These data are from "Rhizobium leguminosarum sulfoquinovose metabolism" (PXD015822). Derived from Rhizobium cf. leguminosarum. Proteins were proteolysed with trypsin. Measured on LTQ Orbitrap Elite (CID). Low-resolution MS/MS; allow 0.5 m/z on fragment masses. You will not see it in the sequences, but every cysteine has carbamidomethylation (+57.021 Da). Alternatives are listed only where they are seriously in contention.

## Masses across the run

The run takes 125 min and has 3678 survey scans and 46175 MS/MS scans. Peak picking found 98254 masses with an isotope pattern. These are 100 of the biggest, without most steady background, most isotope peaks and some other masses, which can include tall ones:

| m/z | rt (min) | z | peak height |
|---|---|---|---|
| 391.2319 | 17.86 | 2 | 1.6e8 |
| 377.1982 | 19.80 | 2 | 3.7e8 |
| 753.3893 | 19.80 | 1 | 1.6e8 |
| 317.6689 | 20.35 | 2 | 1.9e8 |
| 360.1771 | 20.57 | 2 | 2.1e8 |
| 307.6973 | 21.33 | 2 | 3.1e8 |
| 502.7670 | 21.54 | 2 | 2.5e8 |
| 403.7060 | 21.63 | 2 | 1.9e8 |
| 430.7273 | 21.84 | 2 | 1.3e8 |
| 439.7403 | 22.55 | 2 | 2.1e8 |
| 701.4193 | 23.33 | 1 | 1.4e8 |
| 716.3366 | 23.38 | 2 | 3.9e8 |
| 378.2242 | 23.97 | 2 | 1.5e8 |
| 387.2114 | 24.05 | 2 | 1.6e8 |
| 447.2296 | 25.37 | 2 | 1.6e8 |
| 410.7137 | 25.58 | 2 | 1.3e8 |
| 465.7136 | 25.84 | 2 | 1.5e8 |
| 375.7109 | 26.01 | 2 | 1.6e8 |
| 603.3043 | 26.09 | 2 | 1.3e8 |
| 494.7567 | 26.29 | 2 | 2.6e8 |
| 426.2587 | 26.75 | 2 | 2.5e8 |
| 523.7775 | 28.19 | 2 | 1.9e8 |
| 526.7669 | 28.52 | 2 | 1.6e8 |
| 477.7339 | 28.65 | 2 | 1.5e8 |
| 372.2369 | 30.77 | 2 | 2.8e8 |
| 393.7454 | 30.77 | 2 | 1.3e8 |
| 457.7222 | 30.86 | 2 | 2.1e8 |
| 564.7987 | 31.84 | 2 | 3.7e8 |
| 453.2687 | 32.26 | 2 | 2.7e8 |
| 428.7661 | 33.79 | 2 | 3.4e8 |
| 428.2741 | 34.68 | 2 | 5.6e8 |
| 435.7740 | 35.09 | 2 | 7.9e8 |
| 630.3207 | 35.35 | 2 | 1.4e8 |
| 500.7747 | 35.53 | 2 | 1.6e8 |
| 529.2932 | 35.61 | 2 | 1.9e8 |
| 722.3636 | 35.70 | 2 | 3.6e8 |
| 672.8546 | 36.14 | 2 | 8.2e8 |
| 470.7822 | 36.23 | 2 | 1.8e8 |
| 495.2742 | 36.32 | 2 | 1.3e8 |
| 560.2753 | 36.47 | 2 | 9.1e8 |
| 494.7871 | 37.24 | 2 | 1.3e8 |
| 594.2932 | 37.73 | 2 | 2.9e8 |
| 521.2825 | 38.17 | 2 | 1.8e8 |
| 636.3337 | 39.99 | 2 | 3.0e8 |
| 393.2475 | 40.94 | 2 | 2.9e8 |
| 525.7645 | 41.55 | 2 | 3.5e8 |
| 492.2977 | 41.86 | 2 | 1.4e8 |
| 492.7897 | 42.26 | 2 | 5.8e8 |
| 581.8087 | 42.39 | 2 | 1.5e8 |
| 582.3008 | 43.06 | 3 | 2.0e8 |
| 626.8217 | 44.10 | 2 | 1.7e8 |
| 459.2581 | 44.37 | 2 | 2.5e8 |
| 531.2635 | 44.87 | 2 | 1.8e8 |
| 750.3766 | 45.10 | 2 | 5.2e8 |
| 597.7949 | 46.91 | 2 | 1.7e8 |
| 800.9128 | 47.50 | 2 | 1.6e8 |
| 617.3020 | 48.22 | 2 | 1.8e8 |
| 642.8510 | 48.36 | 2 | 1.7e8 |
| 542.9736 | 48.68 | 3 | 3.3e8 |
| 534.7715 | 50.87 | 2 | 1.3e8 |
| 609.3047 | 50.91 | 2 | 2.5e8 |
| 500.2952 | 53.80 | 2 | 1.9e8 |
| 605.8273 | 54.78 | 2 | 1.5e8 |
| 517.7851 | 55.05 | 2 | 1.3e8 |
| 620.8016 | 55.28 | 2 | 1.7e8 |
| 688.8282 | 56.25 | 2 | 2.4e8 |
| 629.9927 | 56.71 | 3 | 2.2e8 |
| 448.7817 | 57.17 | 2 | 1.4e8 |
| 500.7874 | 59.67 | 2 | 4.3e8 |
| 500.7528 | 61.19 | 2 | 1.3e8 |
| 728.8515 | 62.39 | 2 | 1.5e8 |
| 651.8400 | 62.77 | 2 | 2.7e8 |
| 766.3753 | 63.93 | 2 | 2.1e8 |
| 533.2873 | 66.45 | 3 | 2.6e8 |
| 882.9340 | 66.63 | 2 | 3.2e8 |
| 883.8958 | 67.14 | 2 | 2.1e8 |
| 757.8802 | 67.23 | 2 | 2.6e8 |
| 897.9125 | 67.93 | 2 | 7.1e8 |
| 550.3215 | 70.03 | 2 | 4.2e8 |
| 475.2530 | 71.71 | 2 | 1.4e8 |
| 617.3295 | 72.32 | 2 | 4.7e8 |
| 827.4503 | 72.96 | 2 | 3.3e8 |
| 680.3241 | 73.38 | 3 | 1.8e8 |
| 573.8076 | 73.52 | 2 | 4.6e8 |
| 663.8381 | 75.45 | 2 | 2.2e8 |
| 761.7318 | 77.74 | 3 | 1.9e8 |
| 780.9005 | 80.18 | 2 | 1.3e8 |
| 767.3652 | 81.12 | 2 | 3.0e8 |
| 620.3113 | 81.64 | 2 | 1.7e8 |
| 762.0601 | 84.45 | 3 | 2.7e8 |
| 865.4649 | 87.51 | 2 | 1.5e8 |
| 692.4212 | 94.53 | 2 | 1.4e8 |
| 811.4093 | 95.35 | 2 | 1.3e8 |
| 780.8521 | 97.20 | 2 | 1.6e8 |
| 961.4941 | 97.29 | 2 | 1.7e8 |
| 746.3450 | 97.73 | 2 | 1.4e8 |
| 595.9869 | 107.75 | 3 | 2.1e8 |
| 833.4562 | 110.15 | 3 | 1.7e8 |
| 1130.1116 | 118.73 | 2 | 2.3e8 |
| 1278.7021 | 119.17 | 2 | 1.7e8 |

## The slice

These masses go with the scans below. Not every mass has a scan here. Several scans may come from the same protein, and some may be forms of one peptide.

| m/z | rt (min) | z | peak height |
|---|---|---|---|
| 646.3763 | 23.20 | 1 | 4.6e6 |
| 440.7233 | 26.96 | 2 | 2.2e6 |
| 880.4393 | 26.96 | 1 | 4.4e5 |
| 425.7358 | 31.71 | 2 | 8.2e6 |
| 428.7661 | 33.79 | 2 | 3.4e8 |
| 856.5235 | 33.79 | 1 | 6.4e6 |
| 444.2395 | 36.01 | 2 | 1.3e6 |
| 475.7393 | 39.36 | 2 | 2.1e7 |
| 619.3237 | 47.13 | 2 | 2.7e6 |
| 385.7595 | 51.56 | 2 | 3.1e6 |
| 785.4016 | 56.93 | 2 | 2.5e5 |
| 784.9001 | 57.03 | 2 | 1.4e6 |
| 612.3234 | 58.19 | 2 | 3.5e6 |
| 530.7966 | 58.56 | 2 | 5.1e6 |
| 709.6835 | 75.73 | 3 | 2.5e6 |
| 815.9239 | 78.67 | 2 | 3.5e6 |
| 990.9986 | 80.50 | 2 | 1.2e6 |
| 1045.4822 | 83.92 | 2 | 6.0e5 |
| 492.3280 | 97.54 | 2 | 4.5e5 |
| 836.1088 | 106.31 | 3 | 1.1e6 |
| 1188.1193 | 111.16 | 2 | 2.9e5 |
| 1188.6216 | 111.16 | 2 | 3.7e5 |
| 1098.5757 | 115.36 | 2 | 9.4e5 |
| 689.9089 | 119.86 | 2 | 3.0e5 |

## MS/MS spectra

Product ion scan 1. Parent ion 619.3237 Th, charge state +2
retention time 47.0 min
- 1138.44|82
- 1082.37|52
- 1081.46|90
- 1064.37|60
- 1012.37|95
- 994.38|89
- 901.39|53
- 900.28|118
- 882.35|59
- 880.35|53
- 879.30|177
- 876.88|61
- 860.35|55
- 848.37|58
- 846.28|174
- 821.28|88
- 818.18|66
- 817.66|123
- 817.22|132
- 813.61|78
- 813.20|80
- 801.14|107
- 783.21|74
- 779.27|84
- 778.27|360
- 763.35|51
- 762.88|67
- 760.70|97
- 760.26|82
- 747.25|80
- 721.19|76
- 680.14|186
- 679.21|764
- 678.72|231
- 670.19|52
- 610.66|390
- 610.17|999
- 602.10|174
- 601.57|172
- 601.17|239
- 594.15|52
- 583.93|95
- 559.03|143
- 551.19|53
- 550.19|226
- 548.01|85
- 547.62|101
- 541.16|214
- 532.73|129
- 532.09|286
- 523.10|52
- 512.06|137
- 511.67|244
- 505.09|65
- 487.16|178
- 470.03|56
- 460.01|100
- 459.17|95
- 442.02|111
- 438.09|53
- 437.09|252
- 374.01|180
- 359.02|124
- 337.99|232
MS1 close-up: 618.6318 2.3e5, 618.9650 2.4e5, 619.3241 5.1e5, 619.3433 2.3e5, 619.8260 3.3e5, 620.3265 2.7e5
Fragment matches:
mz,ion
337.99,y2
437.09,y3
550.19,y4
679.21,y5
778.27,y6
879.30,y7
994.38,y8
1081.46,y9
1138.44,y10
359.02,b4
460.01,b5
559.03,b6
801.14,b8
900.28,b9
760.26,y6-H2O
1064.37,y9-NH3
442.02,b5-H2O
670.19,b7-H2O
783.21,b8-H2O
882.35,b9-H2O
532.09,y4-H2O or y9-H2O++
541.16,y9++ or b6-H2O
610.17,parent-H2O++
438.09,y3 isotope
551.19,y4 isotope
680.14,y5 isotope
779.27,y6 isotope
880.35,y7 isotope
901.39,b9 isotope
1082.37,y9 isotope
Plausible peptides:
  VGSDTVEIVYR | 0.99
From: ABC transporter substrate-binding protein (DLJ82_2106, A0A2Z4YE97, Rhizobium leguminosarum)

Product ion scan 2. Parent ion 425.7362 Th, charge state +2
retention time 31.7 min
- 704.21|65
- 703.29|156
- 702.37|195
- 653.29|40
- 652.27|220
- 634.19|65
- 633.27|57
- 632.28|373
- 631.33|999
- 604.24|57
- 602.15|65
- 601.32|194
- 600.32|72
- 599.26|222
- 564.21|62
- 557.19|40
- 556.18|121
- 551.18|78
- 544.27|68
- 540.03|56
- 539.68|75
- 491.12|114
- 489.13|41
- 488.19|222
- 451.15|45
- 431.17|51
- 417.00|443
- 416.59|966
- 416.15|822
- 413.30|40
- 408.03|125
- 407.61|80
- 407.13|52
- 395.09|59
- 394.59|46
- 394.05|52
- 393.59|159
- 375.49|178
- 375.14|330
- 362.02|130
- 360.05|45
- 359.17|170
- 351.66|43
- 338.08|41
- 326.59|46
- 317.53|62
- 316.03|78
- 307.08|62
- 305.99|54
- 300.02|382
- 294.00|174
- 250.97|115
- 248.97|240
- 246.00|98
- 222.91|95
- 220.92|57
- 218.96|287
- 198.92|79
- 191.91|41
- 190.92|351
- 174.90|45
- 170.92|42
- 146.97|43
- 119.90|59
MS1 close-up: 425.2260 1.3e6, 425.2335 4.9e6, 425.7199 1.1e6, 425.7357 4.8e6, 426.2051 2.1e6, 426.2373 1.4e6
Fragment matches:
mz,ion
146.97,y1
294.00,y2
431.17,y3
544.27,y4
631.33,y5
702.37,y6
351.66,y6++
218.96,b2
305.99,b3
556.18,b5
703.29,b6
190.92,a2
416.59,parent-H2O++
557.19,b5 isotope
632.28,y5 isotope
704.21,b6 isotope
Plausible peptides:
  FASLHFK at M+1 | 0.85
  TPTGSLFK | 0.10
From: a variant or close relative of Peptidase M29 (A4U53_30925, A0A179BFF3, Rhizobium leguminosarum)

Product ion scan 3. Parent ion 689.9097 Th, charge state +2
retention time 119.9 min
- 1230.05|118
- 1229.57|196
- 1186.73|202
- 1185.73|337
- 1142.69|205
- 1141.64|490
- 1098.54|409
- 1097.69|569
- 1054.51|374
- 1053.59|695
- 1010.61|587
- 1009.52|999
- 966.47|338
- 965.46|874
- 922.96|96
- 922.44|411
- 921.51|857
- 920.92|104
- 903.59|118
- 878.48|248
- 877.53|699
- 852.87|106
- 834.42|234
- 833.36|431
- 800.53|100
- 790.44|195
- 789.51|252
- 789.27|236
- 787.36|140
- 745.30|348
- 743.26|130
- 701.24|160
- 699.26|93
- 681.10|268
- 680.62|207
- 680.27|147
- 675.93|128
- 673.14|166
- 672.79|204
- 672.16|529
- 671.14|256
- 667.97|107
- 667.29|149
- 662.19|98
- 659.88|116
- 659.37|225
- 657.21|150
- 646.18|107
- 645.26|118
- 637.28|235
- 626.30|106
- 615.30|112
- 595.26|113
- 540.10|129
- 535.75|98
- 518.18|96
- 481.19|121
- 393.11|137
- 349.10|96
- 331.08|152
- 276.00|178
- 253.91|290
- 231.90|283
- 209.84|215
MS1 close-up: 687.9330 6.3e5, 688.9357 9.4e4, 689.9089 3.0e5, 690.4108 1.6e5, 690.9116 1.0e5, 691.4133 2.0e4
Fragment matches: none made
Plausible peptides: unidentified

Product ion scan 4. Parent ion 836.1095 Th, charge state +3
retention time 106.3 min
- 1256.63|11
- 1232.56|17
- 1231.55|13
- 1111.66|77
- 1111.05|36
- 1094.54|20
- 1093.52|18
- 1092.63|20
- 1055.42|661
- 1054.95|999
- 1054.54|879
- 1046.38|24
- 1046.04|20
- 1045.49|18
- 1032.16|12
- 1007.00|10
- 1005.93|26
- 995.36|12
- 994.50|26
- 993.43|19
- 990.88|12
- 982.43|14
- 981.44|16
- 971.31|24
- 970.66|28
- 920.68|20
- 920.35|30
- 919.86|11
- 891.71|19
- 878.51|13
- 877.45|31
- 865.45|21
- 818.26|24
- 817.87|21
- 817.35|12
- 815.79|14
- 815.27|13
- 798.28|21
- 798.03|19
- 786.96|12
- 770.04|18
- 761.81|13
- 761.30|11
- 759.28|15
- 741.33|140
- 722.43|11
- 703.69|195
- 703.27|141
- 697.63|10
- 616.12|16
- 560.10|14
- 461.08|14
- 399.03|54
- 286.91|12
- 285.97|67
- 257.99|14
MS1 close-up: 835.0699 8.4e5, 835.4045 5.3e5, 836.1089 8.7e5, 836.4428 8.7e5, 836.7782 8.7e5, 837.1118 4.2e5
Fragment matches:
mz,ion
877.45,y7
818.26,y13++
970.66,y16++
1005.93,y17++
1054.95,y18++
703.69,y18+++
1111.05,y19++
741.33,y19+++
285.97,b3
399.03,b4
920.68,b17++
878.51,y7 isotope
Plausible peptides:
  DGLLPATGFLHQEHIPLEMFLK | 0.99
From: L-lysine dehydrogenase (A4U53_10865, A0A179C116, Rhizobium leguminosarum)

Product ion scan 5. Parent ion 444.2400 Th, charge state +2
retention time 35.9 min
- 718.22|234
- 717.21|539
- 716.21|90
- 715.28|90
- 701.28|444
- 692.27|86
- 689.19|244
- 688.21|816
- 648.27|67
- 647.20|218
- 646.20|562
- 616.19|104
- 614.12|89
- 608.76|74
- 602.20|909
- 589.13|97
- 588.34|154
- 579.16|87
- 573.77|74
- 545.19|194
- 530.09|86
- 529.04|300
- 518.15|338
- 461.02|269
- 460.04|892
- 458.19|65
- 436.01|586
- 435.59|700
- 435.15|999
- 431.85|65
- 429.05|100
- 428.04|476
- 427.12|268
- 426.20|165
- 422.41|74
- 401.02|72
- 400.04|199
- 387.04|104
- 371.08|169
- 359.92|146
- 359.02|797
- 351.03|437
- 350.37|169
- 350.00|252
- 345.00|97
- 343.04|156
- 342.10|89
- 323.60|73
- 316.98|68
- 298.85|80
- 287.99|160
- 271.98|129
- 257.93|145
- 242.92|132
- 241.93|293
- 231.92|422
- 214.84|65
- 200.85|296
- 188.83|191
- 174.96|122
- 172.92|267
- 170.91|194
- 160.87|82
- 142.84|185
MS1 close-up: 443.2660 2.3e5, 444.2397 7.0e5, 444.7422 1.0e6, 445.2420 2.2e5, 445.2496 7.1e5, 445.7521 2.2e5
Fragment matches:
mz,ion
174.96,y1
271.98,y2
359.02,y3
460.04,y4
646.20,y5
323.60,y5++
717.21,y6
170.91,b2
241.93,b3
428.04,b4
529.04,b5
616.19,b6
435.15,parent-H2O++
359.92,y3 isotope
429.05,b4 isotope
461.02,y4 isotope
530.09,b5 isotope
647.20,y5 isotope
718.22,y6 isotope
Plausible peptides:
  GLAWTSPR | 0.99
From: ABC transporter substrate-binding protein (DLJ82_2106, A0A2Z4YE97, Rhizobium leguminosarum)

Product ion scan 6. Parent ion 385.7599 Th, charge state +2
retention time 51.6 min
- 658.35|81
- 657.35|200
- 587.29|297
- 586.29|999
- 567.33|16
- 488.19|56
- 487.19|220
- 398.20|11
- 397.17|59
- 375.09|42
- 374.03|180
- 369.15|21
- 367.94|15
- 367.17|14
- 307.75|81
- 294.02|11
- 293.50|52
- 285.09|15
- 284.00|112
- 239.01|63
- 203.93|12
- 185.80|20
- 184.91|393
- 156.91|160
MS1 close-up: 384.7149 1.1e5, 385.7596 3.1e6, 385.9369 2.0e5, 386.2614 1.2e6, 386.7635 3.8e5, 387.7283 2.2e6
Fragment matches:
mz,ion
374.03,y4
487.19,y5
586.29,y6
293.50,y6++
657.35,y7
184.91,b2
284.00,b3
397.17,b4
567.33,b6
156.91,a2
369.15,a4
375.09,y4 isotope
398.20,b4 isotope
488.19,y5 isotope
587.29,y6 isotope
658.35,y7 isotope
Plausible peptides:
  IAVLGLGK | 0.99
From: L-lysine dehydrogenase (A4U53_10865, A0A179C116, Rhizobium leguminosarum)

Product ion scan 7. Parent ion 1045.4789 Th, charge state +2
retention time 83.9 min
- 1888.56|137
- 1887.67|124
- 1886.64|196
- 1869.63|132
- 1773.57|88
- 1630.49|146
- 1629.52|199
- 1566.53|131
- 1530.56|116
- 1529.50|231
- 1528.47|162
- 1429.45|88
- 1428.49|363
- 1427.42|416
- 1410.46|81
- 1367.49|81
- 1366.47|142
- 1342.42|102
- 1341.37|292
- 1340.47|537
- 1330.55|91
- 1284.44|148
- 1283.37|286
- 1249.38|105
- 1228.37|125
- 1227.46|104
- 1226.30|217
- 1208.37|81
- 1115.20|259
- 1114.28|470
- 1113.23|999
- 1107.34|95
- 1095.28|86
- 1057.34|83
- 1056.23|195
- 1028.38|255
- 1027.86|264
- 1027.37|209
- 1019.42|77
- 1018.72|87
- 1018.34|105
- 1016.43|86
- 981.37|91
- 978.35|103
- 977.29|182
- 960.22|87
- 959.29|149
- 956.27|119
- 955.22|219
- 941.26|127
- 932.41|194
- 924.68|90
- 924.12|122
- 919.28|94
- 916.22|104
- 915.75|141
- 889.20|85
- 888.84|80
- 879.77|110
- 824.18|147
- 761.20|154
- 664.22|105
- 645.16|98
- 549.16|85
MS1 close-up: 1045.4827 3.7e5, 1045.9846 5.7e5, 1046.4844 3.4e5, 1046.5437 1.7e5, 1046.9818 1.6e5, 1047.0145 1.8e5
Fragment matches:
mz,ion
549.16,y5
664.22,y6
824.18,y7
955.22,y8
1056.23,y9
1113.23,y10
1226.30,y11
1283.37,y12
1340.47,y13
1427.42,y14
1528.47,y15
1629.52,y16
888.84,y17++
977.29,b10
1773.57,b17
1886.64,b18
1095.28,y10-H2O
1208.37,y11-H2O
1410.46,y14-NH3
645.16,b6-H2O
959.29,b10-H2O
1107.34,a12
956.27,y8 isotope
960.22,b10-H2O isotope
978.35,b10 isotope
1057.34,y9 isotope
1114.28,y10 isotope
1227.46,y11 isotope
1284.44,y12 isotope
1341.37,y13 isotope
1428.49,y14 isotope
1630.49,y16 isotope
1887.67,b18 isotope
Plausible peptides:
  LEAFTTSGGLGTMCDTMLGK | 0.99
From: L-lysine dehydrogenase (A4U53_10865, A0A179C116, Rhizobium leguminosarum)

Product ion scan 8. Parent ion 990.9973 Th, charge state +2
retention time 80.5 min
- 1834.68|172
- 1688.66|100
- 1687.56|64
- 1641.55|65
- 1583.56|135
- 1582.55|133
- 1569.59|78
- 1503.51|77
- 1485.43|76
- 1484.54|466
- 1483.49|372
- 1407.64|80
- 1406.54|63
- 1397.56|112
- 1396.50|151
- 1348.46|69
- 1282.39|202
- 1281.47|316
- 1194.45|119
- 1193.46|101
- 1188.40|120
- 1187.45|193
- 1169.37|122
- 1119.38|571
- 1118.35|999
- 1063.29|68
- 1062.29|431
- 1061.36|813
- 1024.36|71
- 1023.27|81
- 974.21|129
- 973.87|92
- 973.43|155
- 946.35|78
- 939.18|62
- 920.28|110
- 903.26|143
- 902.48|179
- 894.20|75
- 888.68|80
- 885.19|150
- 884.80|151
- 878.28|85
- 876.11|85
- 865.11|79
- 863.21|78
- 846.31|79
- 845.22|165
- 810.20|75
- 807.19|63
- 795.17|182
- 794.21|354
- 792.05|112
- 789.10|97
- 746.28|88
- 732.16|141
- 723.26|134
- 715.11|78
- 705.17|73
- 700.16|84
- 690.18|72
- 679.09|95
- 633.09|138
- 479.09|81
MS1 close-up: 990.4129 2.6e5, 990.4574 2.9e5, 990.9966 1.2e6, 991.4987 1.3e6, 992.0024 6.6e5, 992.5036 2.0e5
Fragment matches:
mz,ion
479.09,y4
679.09,y6
794.21,y7
1061.36,y10
1118.35,y11
1281.47,y12
1396.50,y13
1483.49,y14
1582.55,y15
792.05,y15++
884.80,y17++
700.16,b7
863.21,b8
920.28,b9
1187.45,b12
1687.56,b17
1834.68,b18
946.35,y9-H2O
845.22,b8-H2O
1169.37,b12-H2O
1484.54,b15-H2O
795.17,y7 isotope
846.31,b8-H2O isotope
1062.29,y10 isotope
1119.38,y11 isotope
1188.40,b12 isotope
1282.39,y12 isotope
1397.56,y13 isotope
1485.43,b15-H2O isotope
1583.56,y15 isotope
Plausible peptides:
  VISVVSDYGPGIDAENAFK | 0.99
From: ABC transporter substrate-binding protein (DLJ82_2106, A0A2Z4YE97, Rhizobium leguminosarum)

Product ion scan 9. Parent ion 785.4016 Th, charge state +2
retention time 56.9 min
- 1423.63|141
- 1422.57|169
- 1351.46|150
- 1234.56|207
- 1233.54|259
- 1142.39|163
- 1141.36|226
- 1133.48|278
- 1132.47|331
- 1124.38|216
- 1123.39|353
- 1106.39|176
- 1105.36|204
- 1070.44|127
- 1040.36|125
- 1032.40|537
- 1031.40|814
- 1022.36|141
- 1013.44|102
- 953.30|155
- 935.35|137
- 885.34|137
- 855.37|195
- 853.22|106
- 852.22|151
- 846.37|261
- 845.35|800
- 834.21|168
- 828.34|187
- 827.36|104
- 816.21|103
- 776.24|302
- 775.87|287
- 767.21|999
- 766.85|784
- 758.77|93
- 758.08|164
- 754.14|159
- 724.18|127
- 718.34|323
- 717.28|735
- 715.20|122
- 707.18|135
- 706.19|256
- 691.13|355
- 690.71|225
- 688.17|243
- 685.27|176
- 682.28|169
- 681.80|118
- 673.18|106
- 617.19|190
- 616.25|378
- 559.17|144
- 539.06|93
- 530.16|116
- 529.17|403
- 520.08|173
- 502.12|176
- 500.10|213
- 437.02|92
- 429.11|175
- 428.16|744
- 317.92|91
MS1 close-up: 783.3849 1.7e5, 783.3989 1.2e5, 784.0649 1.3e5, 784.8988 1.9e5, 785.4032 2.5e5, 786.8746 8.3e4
Fragment matches:
mz,ion
428.16,y4
529.17,y5
616.25,y6
717.28,y7
845.35,y8
1031.40,y9
1132.47,y10
1233.54,y11
691.13,y12++
437.02,b4
724.18,b6
852.22,b7
953.30,b8
1040.36,b9
1141.36,b10
1351.46,b12
1422.57,b13
827.36,y8-H2O
828.34,y8-NH3
1013.44,y9-H2O
520.08,b5-H2O
706.19,b6-H2O
834.21,b7-H2O
935.35,b8-H2O
1022.36,b9-H2O
1123.39,b10-H2O
776.24,parent-H2O++
429.11,y4 isotope
530.16,y5 isotope
617.19,y6 isotope
707.18,b6-H2O isotope
718.34,y7 isotope
846.37,y8 isotope
853.22,b7 isotope
1032.40,y9 isotope
1133.48,y10 isotope
1142.39,b10 isotope
1234.56,y11 isotope
1423.63,b13 isotope
Plausible peptides:
  TSFTTWQTSTPIAK at M+1 | 0.99
From: ABC transporter substrate-binding protein (DLJ82_2106, A0A2Z4YE97, Rhizobium leguminosarum)

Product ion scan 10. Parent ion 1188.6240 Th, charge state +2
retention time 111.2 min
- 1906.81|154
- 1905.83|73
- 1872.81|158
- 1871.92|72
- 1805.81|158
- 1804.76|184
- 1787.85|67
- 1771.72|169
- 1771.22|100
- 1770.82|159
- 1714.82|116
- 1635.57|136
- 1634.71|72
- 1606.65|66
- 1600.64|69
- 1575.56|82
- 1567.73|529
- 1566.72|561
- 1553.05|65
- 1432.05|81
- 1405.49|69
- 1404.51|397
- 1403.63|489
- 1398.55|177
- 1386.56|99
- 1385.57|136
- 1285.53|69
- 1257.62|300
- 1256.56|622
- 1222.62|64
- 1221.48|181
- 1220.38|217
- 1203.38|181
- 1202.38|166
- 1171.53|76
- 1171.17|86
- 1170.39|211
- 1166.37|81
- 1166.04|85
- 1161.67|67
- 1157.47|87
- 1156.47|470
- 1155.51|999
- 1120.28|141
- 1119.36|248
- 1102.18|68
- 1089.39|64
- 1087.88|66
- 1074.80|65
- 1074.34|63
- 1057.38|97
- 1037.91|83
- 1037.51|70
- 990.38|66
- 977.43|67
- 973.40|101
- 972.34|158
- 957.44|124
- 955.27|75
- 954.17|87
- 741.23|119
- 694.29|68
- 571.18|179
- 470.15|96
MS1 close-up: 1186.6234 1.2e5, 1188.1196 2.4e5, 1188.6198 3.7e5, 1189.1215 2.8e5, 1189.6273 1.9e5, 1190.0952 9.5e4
Fragment matches:
mz,ion
470.15,y4
571.18,y5
741.23,y7
1155.51,y11
1256.56,y12
1403.63,y13
1566.72,y14
1770.82,y16
1871.92,y17
1074.34,y19++
972.34,b8
1119.36,b9
1220.38,b10
1634.71,b14
1804.76,b16
1905.83,b17
1385.57,y13-H2O
1202.38,b10-H2O
1203.38,b10-NH3
1787.85,b16-NH3
1606.65,a14
973.40,b8 isotope
1120.28,b9 isotope
1156.47,y11 isotope
1221.48,b10 isotope
1257.62,y12 isotope
1386.56,y13-H2O isotope
1404.51,y13 isotope
1567.73,y14 isotope
1805.81,b16 isotope
Plausible peptides:
  VQYLTGFYFTPDAMAVTPILK at M+1 | 0.99
From: ABC transporter substrate-binding protein (DLJ82_2106, A0A2Z4YE97, Rhizobium leguminosarum)

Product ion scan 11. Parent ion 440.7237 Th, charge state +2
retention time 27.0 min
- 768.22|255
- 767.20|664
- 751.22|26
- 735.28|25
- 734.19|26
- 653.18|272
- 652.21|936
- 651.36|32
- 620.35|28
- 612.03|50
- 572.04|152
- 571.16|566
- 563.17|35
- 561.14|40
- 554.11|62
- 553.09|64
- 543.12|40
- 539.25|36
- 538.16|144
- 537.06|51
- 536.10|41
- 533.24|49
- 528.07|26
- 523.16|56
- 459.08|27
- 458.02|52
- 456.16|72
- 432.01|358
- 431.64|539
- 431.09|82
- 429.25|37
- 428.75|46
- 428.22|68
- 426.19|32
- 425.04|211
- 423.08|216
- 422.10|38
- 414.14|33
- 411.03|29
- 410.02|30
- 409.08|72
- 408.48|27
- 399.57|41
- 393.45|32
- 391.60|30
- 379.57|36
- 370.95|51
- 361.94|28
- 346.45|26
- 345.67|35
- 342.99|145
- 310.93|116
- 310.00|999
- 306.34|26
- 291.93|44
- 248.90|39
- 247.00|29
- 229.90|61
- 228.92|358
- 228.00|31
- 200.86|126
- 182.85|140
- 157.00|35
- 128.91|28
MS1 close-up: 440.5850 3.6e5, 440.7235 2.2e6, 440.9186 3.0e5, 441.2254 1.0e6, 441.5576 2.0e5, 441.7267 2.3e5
Fragment matches:
mz,ion
310.00,y2
425.04,y3
538.16,y4
652.21,y5
767.20,y6
228.92,b2
342.99,b3
456.16,b4
571.16,b5
734.19,b6
128.91,y1-H2O
553.09,b5-H2O
200.86,a2
543.12,a5
431.64,parent-H2O++
426.19,y3 isotope
539.25,y4 isotope
572.04,b5 isotope
653.18,y5 isotope
768.22,y6 isotope
Plausible peptides:
  IDNLDYK | 0.99
From: L-lysine dehydrogenase (A4U53_10865, A0A179C116, Rhizobium leguminosarum)

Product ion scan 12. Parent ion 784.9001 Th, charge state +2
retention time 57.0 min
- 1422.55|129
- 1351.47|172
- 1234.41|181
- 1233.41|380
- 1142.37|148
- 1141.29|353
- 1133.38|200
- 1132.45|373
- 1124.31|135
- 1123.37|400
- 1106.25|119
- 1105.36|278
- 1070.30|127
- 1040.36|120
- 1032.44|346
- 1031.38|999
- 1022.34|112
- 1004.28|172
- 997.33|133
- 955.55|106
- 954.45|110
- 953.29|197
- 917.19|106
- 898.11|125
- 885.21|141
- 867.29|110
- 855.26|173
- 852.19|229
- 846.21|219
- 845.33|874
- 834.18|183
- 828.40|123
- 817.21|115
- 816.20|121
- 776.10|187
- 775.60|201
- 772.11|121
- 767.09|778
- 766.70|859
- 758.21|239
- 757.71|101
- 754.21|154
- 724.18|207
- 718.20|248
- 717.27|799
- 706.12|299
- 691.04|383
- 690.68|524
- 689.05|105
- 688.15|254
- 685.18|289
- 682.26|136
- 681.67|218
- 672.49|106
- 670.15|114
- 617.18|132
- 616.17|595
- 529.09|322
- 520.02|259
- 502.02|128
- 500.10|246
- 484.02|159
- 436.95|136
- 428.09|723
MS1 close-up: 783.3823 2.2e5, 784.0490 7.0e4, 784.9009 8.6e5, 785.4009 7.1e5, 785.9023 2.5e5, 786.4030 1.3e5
Fragment matches:
mz,ion
428.09,y4
529.09,y5
616.17,y6
717.27,y7
845.33,y8
1031.38,y9
1132.45,y10
1233.41,y11
690.68,y12++
436.95,b4
724.18,b6
852.19,b7
953.29,b8
1040.36,b9
1141.29,b10
1351.47,b12
1422.55,b13
520.02,b5-H2O
706.12,b6-H2O
834.18,b7-H2O
1022.34,b9-H2O
1123.37,b10-H2O
775.60,parent-H2O++
718.20,y7 isotope
846.21,y8 isotope
954.45,b8 isotope
1032.44,y9 isotope
1133.38,y10 isotope
1142.37,b10 isotope
1234.41,y11 isotope
Plausible peptides:
  TSFTTWQTSTPIAK | 0.99
From: ABC transporter substrate-binding protein (DLJ82_2106, A0A2Z4YE97, Rhizobium leguminosarum)

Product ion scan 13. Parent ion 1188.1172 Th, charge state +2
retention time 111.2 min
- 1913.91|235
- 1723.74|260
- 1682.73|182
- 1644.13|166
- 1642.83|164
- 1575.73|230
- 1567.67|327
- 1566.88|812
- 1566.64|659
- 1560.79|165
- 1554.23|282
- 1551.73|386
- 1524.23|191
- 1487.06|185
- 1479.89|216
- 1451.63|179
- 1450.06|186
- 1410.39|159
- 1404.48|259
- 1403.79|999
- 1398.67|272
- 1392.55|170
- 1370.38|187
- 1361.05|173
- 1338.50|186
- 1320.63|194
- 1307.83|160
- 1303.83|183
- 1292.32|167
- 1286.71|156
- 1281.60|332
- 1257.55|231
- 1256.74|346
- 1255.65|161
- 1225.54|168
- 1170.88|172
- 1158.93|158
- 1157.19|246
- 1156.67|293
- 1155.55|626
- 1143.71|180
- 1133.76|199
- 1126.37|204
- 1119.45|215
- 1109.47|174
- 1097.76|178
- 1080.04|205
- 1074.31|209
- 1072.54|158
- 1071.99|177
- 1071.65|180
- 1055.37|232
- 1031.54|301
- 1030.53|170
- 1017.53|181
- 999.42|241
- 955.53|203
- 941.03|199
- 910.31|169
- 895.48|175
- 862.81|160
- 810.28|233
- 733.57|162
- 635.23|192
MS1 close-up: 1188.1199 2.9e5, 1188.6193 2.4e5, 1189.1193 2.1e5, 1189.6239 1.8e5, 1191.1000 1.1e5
Fragment matches:
mz,ion
1155.55,y11
1256.74,y12
1403.79,y13
1566.88,y14
1119.45,b9
955.53,b8-NH3
1156.67,y11 isotope
1257.55,y12 isotope
Plausible peptides:
  VQYLTGFYFTPDAMAVTPILK | 0.35
From: ABC transporter substrate-binding protein (DLJ82_2106, A0A2Z4YE97, Rhizobium leguminosarum), if the peptide is right

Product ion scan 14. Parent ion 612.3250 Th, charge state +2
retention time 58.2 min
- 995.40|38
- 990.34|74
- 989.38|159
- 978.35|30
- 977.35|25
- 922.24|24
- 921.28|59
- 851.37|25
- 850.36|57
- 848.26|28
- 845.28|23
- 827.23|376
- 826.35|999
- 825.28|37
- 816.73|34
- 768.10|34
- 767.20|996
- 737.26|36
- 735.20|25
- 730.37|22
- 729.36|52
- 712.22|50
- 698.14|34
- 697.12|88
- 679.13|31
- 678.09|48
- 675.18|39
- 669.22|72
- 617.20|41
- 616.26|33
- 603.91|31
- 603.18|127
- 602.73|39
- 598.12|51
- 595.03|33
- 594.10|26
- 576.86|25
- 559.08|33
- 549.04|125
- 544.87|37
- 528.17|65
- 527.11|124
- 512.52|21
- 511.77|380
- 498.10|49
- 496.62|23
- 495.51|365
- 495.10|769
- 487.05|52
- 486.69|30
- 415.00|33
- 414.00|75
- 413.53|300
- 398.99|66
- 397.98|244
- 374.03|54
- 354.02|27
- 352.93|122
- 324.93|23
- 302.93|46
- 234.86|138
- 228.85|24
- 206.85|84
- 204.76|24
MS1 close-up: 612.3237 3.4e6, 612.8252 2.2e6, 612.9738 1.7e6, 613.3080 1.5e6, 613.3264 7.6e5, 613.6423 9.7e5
Fragment matches:
mz,ion
302.93,y3
374.03,y4
616.26,y6
729.36,y7
826.35,y8
413.53,y8++
989.38,y9
495.51,y9++
234.86,b2
397.98,b3
495.10,b4
737.26,b6
850.36,b7
921.28,b8
978.35,b9
598.12,y6-H2O
712.22,y7-NH3
206.85,a2
603.18,parent-H2O++
398.99,b3 isotope
730.37,y7 isotope
827.23,y8 isotope
851.37,b7 isotope
922.24,b8 isotope
990.34,y9 isotope
Plausible peptides:
  AYYPIEIAGAR | 0.99
From: L-lysine dehydrogenase (A4U53_10865, A0A179C116, Rhizobium leguminosarum)

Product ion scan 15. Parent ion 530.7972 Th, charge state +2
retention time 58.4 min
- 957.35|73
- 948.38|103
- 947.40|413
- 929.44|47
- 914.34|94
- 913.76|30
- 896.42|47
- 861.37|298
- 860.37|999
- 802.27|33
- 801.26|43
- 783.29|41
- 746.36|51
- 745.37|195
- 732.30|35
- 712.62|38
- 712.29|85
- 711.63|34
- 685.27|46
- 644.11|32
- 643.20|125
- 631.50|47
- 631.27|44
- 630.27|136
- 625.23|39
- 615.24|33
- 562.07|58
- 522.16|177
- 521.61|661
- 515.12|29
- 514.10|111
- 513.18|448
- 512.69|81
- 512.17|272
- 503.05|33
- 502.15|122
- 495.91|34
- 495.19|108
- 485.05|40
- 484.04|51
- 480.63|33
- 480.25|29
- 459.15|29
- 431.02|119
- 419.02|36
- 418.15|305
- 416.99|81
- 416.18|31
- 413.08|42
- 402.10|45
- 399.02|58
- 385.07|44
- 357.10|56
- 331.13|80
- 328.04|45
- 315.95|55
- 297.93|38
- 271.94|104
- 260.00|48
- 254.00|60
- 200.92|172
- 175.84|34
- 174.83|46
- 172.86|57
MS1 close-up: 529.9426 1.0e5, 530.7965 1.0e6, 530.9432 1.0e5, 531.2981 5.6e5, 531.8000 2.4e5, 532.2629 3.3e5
Fragment matches:
mz,ion
260.00,y2
331.13,y3
418.15,y4
630.27,y6
745.37,y7
860.37,y8
947.40,y9
200.92,b2
315.95,b3
431.02,b4
643.20,b6
801.26,b8
914.34,b9
929.44,y9-H2O
297.93,b3-H2O
413.08,b4-H2O
512.17,b5-H2O
625.23,b6-H2O
712.29,b7-H2O
783.29,b8-H2O
896.42,b9-H2O
502.15,a5
615.24,a6
521.61,parent-H2O++
419.02,y4 isotope
631.27,y6 isotope
644.11,b6 isotope
746.36,y7 isotope
861.37,y8 isotope
948.38,y9 isotope
Plausible peptides:
  LSDDVISALK | 0.99
From: SUF system Fe-S cluster assembly protein (A4A59_30460, A0A154IBC5, Rhizobium leguminosarum)

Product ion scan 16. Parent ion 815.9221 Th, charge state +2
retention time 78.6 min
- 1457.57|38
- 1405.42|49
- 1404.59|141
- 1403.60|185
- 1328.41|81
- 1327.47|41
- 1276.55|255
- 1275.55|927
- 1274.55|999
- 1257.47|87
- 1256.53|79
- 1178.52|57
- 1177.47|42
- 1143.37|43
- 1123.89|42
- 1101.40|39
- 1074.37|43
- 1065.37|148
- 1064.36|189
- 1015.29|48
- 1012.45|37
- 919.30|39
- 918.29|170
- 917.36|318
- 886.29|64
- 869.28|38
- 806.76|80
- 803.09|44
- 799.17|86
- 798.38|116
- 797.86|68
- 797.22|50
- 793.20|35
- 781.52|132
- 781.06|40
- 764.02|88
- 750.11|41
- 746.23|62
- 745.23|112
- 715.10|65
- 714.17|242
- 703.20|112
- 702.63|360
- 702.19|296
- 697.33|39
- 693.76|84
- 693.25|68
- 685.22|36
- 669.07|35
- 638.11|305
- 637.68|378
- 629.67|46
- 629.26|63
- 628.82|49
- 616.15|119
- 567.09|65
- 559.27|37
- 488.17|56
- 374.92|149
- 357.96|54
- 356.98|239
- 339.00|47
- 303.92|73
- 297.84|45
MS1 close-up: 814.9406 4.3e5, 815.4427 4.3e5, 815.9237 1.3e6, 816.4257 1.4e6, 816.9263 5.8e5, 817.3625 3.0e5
Fragment matches:
mz,ion
303.92,y2
374.92,y3
488.17,y4
616.15,y5
745.23,y6
917.36,y8
1064.36,y9
1177.47,y10
1274.55,y11
637.68,y11++
1403.60,y12
702.63,y12++
356.98,b3
567.09,b5
714.17,b6
886.29,b8
1015.29,b9
1143.37,b10
1327.47,b12
1257.47,y11-NH3
693.25,y12-H2O++
339.00,b3-H2O
697.33,b6-NH3
797.22,b7-H2O
869.28,b8-NH3
798.38,b7-NH3 or y7-H2O
806.76,parent-H2O++
715.10,b6 isotope
746.23,y6 isotope
918.29,y8 isotope
1065.37,y9 isotope
1275.55,y11 isotope
1404.59,y12 isotope
Plausible peptides:
  NIEPLFTAEQIAER | 0.99
From: Hypoxanthine phosphoribosyltransferase (hpt, A0A154IMX9, Rhizobium leguminosarum)

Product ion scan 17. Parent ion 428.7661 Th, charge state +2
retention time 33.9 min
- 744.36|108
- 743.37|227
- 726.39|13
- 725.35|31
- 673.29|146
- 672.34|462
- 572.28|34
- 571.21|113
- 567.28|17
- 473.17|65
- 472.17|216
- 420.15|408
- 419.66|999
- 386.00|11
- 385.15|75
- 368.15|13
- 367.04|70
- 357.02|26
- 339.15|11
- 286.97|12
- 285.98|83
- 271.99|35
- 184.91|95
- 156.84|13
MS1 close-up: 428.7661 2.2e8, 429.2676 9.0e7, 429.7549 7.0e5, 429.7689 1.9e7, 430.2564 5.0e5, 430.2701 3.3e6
Fragment matches:
mz,ion
385.15,y3
672.34,y6
743.37,y7
184.91,b2
472.17,b5
367.04,y3-H2O
725.35,y7-H2O
419.66,parent-H2O++
386.00,y3 isotope
473.17,b5 isotope
673.29,y6 isotope
744.36,y7 isotope
Plausible peptides:
  LASVTIPR | 0.98
From: Glycosyltransferase (B5P46_18500, A0A4Q1TY08, Rhizobium leguminosarum)

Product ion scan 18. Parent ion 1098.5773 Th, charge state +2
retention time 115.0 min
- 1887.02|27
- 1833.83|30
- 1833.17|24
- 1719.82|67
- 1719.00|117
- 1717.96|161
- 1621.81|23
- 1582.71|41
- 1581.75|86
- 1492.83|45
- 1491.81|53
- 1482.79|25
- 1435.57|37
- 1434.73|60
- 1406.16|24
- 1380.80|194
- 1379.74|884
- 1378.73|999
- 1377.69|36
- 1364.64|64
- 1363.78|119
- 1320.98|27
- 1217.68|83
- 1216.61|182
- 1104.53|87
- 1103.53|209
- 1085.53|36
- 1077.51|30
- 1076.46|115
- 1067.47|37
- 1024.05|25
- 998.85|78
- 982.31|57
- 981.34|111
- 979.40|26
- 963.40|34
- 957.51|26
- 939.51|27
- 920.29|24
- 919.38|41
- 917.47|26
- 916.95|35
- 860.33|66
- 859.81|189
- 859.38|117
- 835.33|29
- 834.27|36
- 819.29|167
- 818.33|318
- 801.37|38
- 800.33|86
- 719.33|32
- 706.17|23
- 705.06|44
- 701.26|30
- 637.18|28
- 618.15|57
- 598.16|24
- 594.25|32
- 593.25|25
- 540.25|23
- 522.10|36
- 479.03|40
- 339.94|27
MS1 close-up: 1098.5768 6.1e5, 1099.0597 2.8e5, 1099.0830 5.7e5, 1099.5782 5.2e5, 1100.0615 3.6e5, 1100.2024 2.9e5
Fragment matches:
mz,ion
593.25,y5
1378.73,y12
1491.81,y13
1717.96,y15
859.81,y15++
916.95,y16++
479.03,b4
818.33,b7
1887.02,b17
800.33,b7-H2O
801.37,b7-H2O isotope
819.29,b7 isotope
1379.74,y12 isotope
1492.83,y13 isotope
1719.00,y15 isotope
Plausible peptides:
  TVYDPEIPADIFELGLIYK | 0.99
From: SUF system Fe-S cluster assembly protein (A4A59_30460, A0A154IBC5, Rhizobium leguminosarum)

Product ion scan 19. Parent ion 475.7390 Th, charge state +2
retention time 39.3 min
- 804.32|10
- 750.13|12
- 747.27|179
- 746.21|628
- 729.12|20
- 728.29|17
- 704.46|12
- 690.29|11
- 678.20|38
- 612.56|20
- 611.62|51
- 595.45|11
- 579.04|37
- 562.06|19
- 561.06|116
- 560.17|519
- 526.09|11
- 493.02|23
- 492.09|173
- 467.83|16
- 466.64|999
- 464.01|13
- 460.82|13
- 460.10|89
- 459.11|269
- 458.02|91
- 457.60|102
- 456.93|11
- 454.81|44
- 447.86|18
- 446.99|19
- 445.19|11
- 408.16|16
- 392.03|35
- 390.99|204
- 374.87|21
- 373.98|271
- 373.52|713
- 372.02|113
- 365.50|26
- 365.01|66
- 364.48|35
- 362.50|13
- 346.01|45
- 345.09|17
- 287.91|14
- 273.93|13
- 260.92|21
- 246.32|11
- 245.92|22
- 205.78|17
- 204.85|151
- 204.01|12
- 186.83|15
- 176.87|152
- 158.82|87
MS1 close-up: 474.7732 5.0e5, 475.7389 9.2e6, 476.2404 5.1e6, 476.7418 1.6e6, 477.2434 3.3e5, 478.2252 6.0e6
Fragment matches:
mz,ion
260.92,y3
373.98,y4
560.17,y5
746.21,y7
373.52,y7++
204.85,b2
390.99,b4
176.87,a2
466.64,parent-H2O++
158.82,immonium W
374.87,y4 isotope
392.03,b4 isotope
561.06,y5 isotope
Plausible peptides:
  GM[+15.9949]VSWIGGK | 0.40
From: Glycosyltransferase (B5P46_18500, A0A4Q1TY08, Rhizobium leguminosarum), if the peptide is right

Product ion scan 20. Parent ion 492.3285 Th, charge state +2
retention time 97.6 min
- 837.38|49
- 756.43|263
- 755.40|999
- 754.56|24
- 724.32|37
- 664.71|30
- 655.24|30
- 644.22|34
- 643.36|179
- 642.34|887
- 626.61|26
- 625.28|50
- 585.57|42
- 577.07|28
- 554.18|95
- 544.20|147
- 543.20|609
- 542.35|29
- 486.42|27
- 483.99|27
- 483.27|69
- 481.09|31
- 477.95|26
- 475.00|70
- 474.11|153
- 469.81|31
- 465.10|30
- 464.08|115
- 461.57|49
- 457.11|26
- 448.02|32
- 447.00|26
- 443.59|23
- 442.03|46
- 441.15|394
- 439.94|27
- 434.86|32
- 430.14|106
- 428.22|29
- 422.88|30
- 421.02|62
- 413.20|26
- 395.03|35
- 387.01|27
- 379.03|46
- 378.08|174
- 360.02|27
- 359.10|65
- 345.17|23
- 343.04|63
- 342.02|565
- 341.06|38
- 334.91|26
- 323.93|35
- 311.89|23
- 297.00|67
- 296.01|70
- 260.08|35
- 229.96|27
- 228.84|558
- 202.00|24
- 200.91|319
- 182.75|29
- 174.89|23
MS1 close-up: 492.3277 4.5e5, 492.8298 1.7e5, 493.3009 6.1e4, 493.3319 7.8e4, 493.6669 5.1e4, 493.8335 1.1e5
Fragment matches:
mz,ion
260.08,y2
359.10,y3
430.14,y4
543.20,y5
642.34,y6
755.40,y7
378.08,y7++
228.84,b2
342.02,b3
441.15,b4
554.18,b5
724.32,b7
837.38,b8
341.06,y3-H2O
200.91,a2
442.03,b4 isotope
544.20,y5 isotope
643.36,y6 isotope
756.43,y7 isotope
Plausible peptides:
  DLLVIAVLK | 0.99
From: Hypoxanthine phosphoribosyltransferase (hpt, A0A154IMX9, Rhizobium leguminosarum)

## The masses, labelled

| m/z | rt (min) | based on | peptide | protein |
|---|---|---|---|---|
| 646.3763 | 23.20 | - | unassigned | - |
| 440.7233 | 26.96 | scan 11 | IDNLDYK | L-lysine dehydrogenase (A0A179C116) |
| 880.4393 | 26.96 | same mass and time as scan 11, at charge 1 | IDNLDYK | L-lysine dehydrogenase (A0A179C116) |
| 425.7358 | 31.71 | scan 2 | FASLHFK at M+1 | a variant or close relative of Peptidase M29 (A0A179BFF3) |
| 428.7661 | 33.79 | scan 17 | LASVTIPR | Glycosyltransferase (A0A4Q1TY08) |
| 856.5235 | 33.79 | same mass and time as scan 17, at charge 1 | LASVTIPR | Glycosyltransferase (A0A4Q1TY08) |
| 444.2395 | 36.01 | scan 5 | GLAWTSPR | ABC transporter substrate-binding protein (A0A2Z4YE97) |
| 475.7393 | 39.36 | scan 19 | GM[+15.9949]VSWIGGK (only a guess) | Glycosyltransferase (A0A4Q1TY08), if the peptide is right |
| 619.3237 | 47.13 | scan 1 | VGSDTVEIVYR | ABC transporter substrate-binding protein (A0A2Z4YE97) |
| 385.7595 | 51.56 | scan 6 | IAVLGLGK | L-lysine dehydrogenase (A0A179C116) |
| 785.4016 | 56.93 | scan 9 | TSFTTWQTSTPIAK at M+1 | ABC transporter substrate-binding protein (A0A2Z4YE97) |
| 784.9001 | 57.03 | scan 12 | TSFTTWQTSTPIAK | ABC transporter substrate-binding protein (A0A2Z4YE97) |
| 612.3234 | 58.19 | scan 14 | AYYPIEIAGAR | L-lysine dehydrogenase (A0A179C116) |
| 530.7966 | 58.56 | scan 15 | LSDDVISALK | SUF system Fe-S cluster assembly protein (A0A154IBC5) |
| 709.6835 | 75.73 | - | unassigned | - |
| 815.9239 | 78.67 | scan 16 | NIEPLFTAEQIAER | hpt |
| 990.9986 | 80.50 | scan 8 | VISVVSDYGPGIDAENAFK | ABC transporter substrate-binding protein (A0A2Z4YE97) |
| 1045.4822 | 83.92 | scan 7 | LEAFTTSGGLGTMCDTMLGK | L-lysine dehydrogenase (A0A179C116) |
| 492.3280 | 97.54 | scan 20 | DLLVIAVLK | hpt |
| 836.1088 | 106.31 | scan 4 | DGLLPATGFLHQEHIPLEMFLK | L-lysine dehydrogenase (A0A179C116) |
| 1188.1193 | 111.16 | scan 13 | VQYLTGFYFTPDAMAVTPILK (only a guess) | ABC transporter substrate-binding protein (A0A2Z4YE97), if the peptide is right |
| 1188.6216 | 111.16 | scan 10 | VQYLTGFYFTPDAMAVTPILK at M+1 | ABC transporter substrate-binding protein (A0A2Z4YE97) |
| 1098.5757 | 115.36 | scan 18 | TVYDPEIPADIFELGLIYK | SUF system Fe-S cluster assembly protein (A0A154IBC5) |
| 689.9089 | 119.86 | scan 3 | unassigned | - |

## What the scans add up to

- Scans 1, 5, 8, 9, 10 and 12: 5 peptides of ABC transporter substrate-binding protein (DLJ82_2106, A0A2Z4YE97, Rhizobium leguminosarum). These scans cover residues 57-67, 90-110, 136-149, 159-177 and 334-341 of its 390 residues. Scan 13 may belong here too.
- Scans 4, 6, 7, 11 and 14: 5 peptides of L-lysine dehydrogenase (A4U53_10865, A0A179C116, Rhizobium leguminosarum). These scans cover residues 6-13, 202-228, 293-303 and 324-345 of its 370 residues.
- Scans 15 and 18: 2 peptides of SUF system Fe-S cluster assembly protein (A4A59_30460, A0A154IBC5, Rhizobium leguminosarum). These scans cover residues 29-57 of its 126 residues.
- Scans 16 and 20: 2 peptides of Hypoxanthine phosphoribosyltransferase (hpt, A0A154IMX9, Rhizobium leguminosarum). These scans cover residues 8-21 and 36-44 of its 180 residues.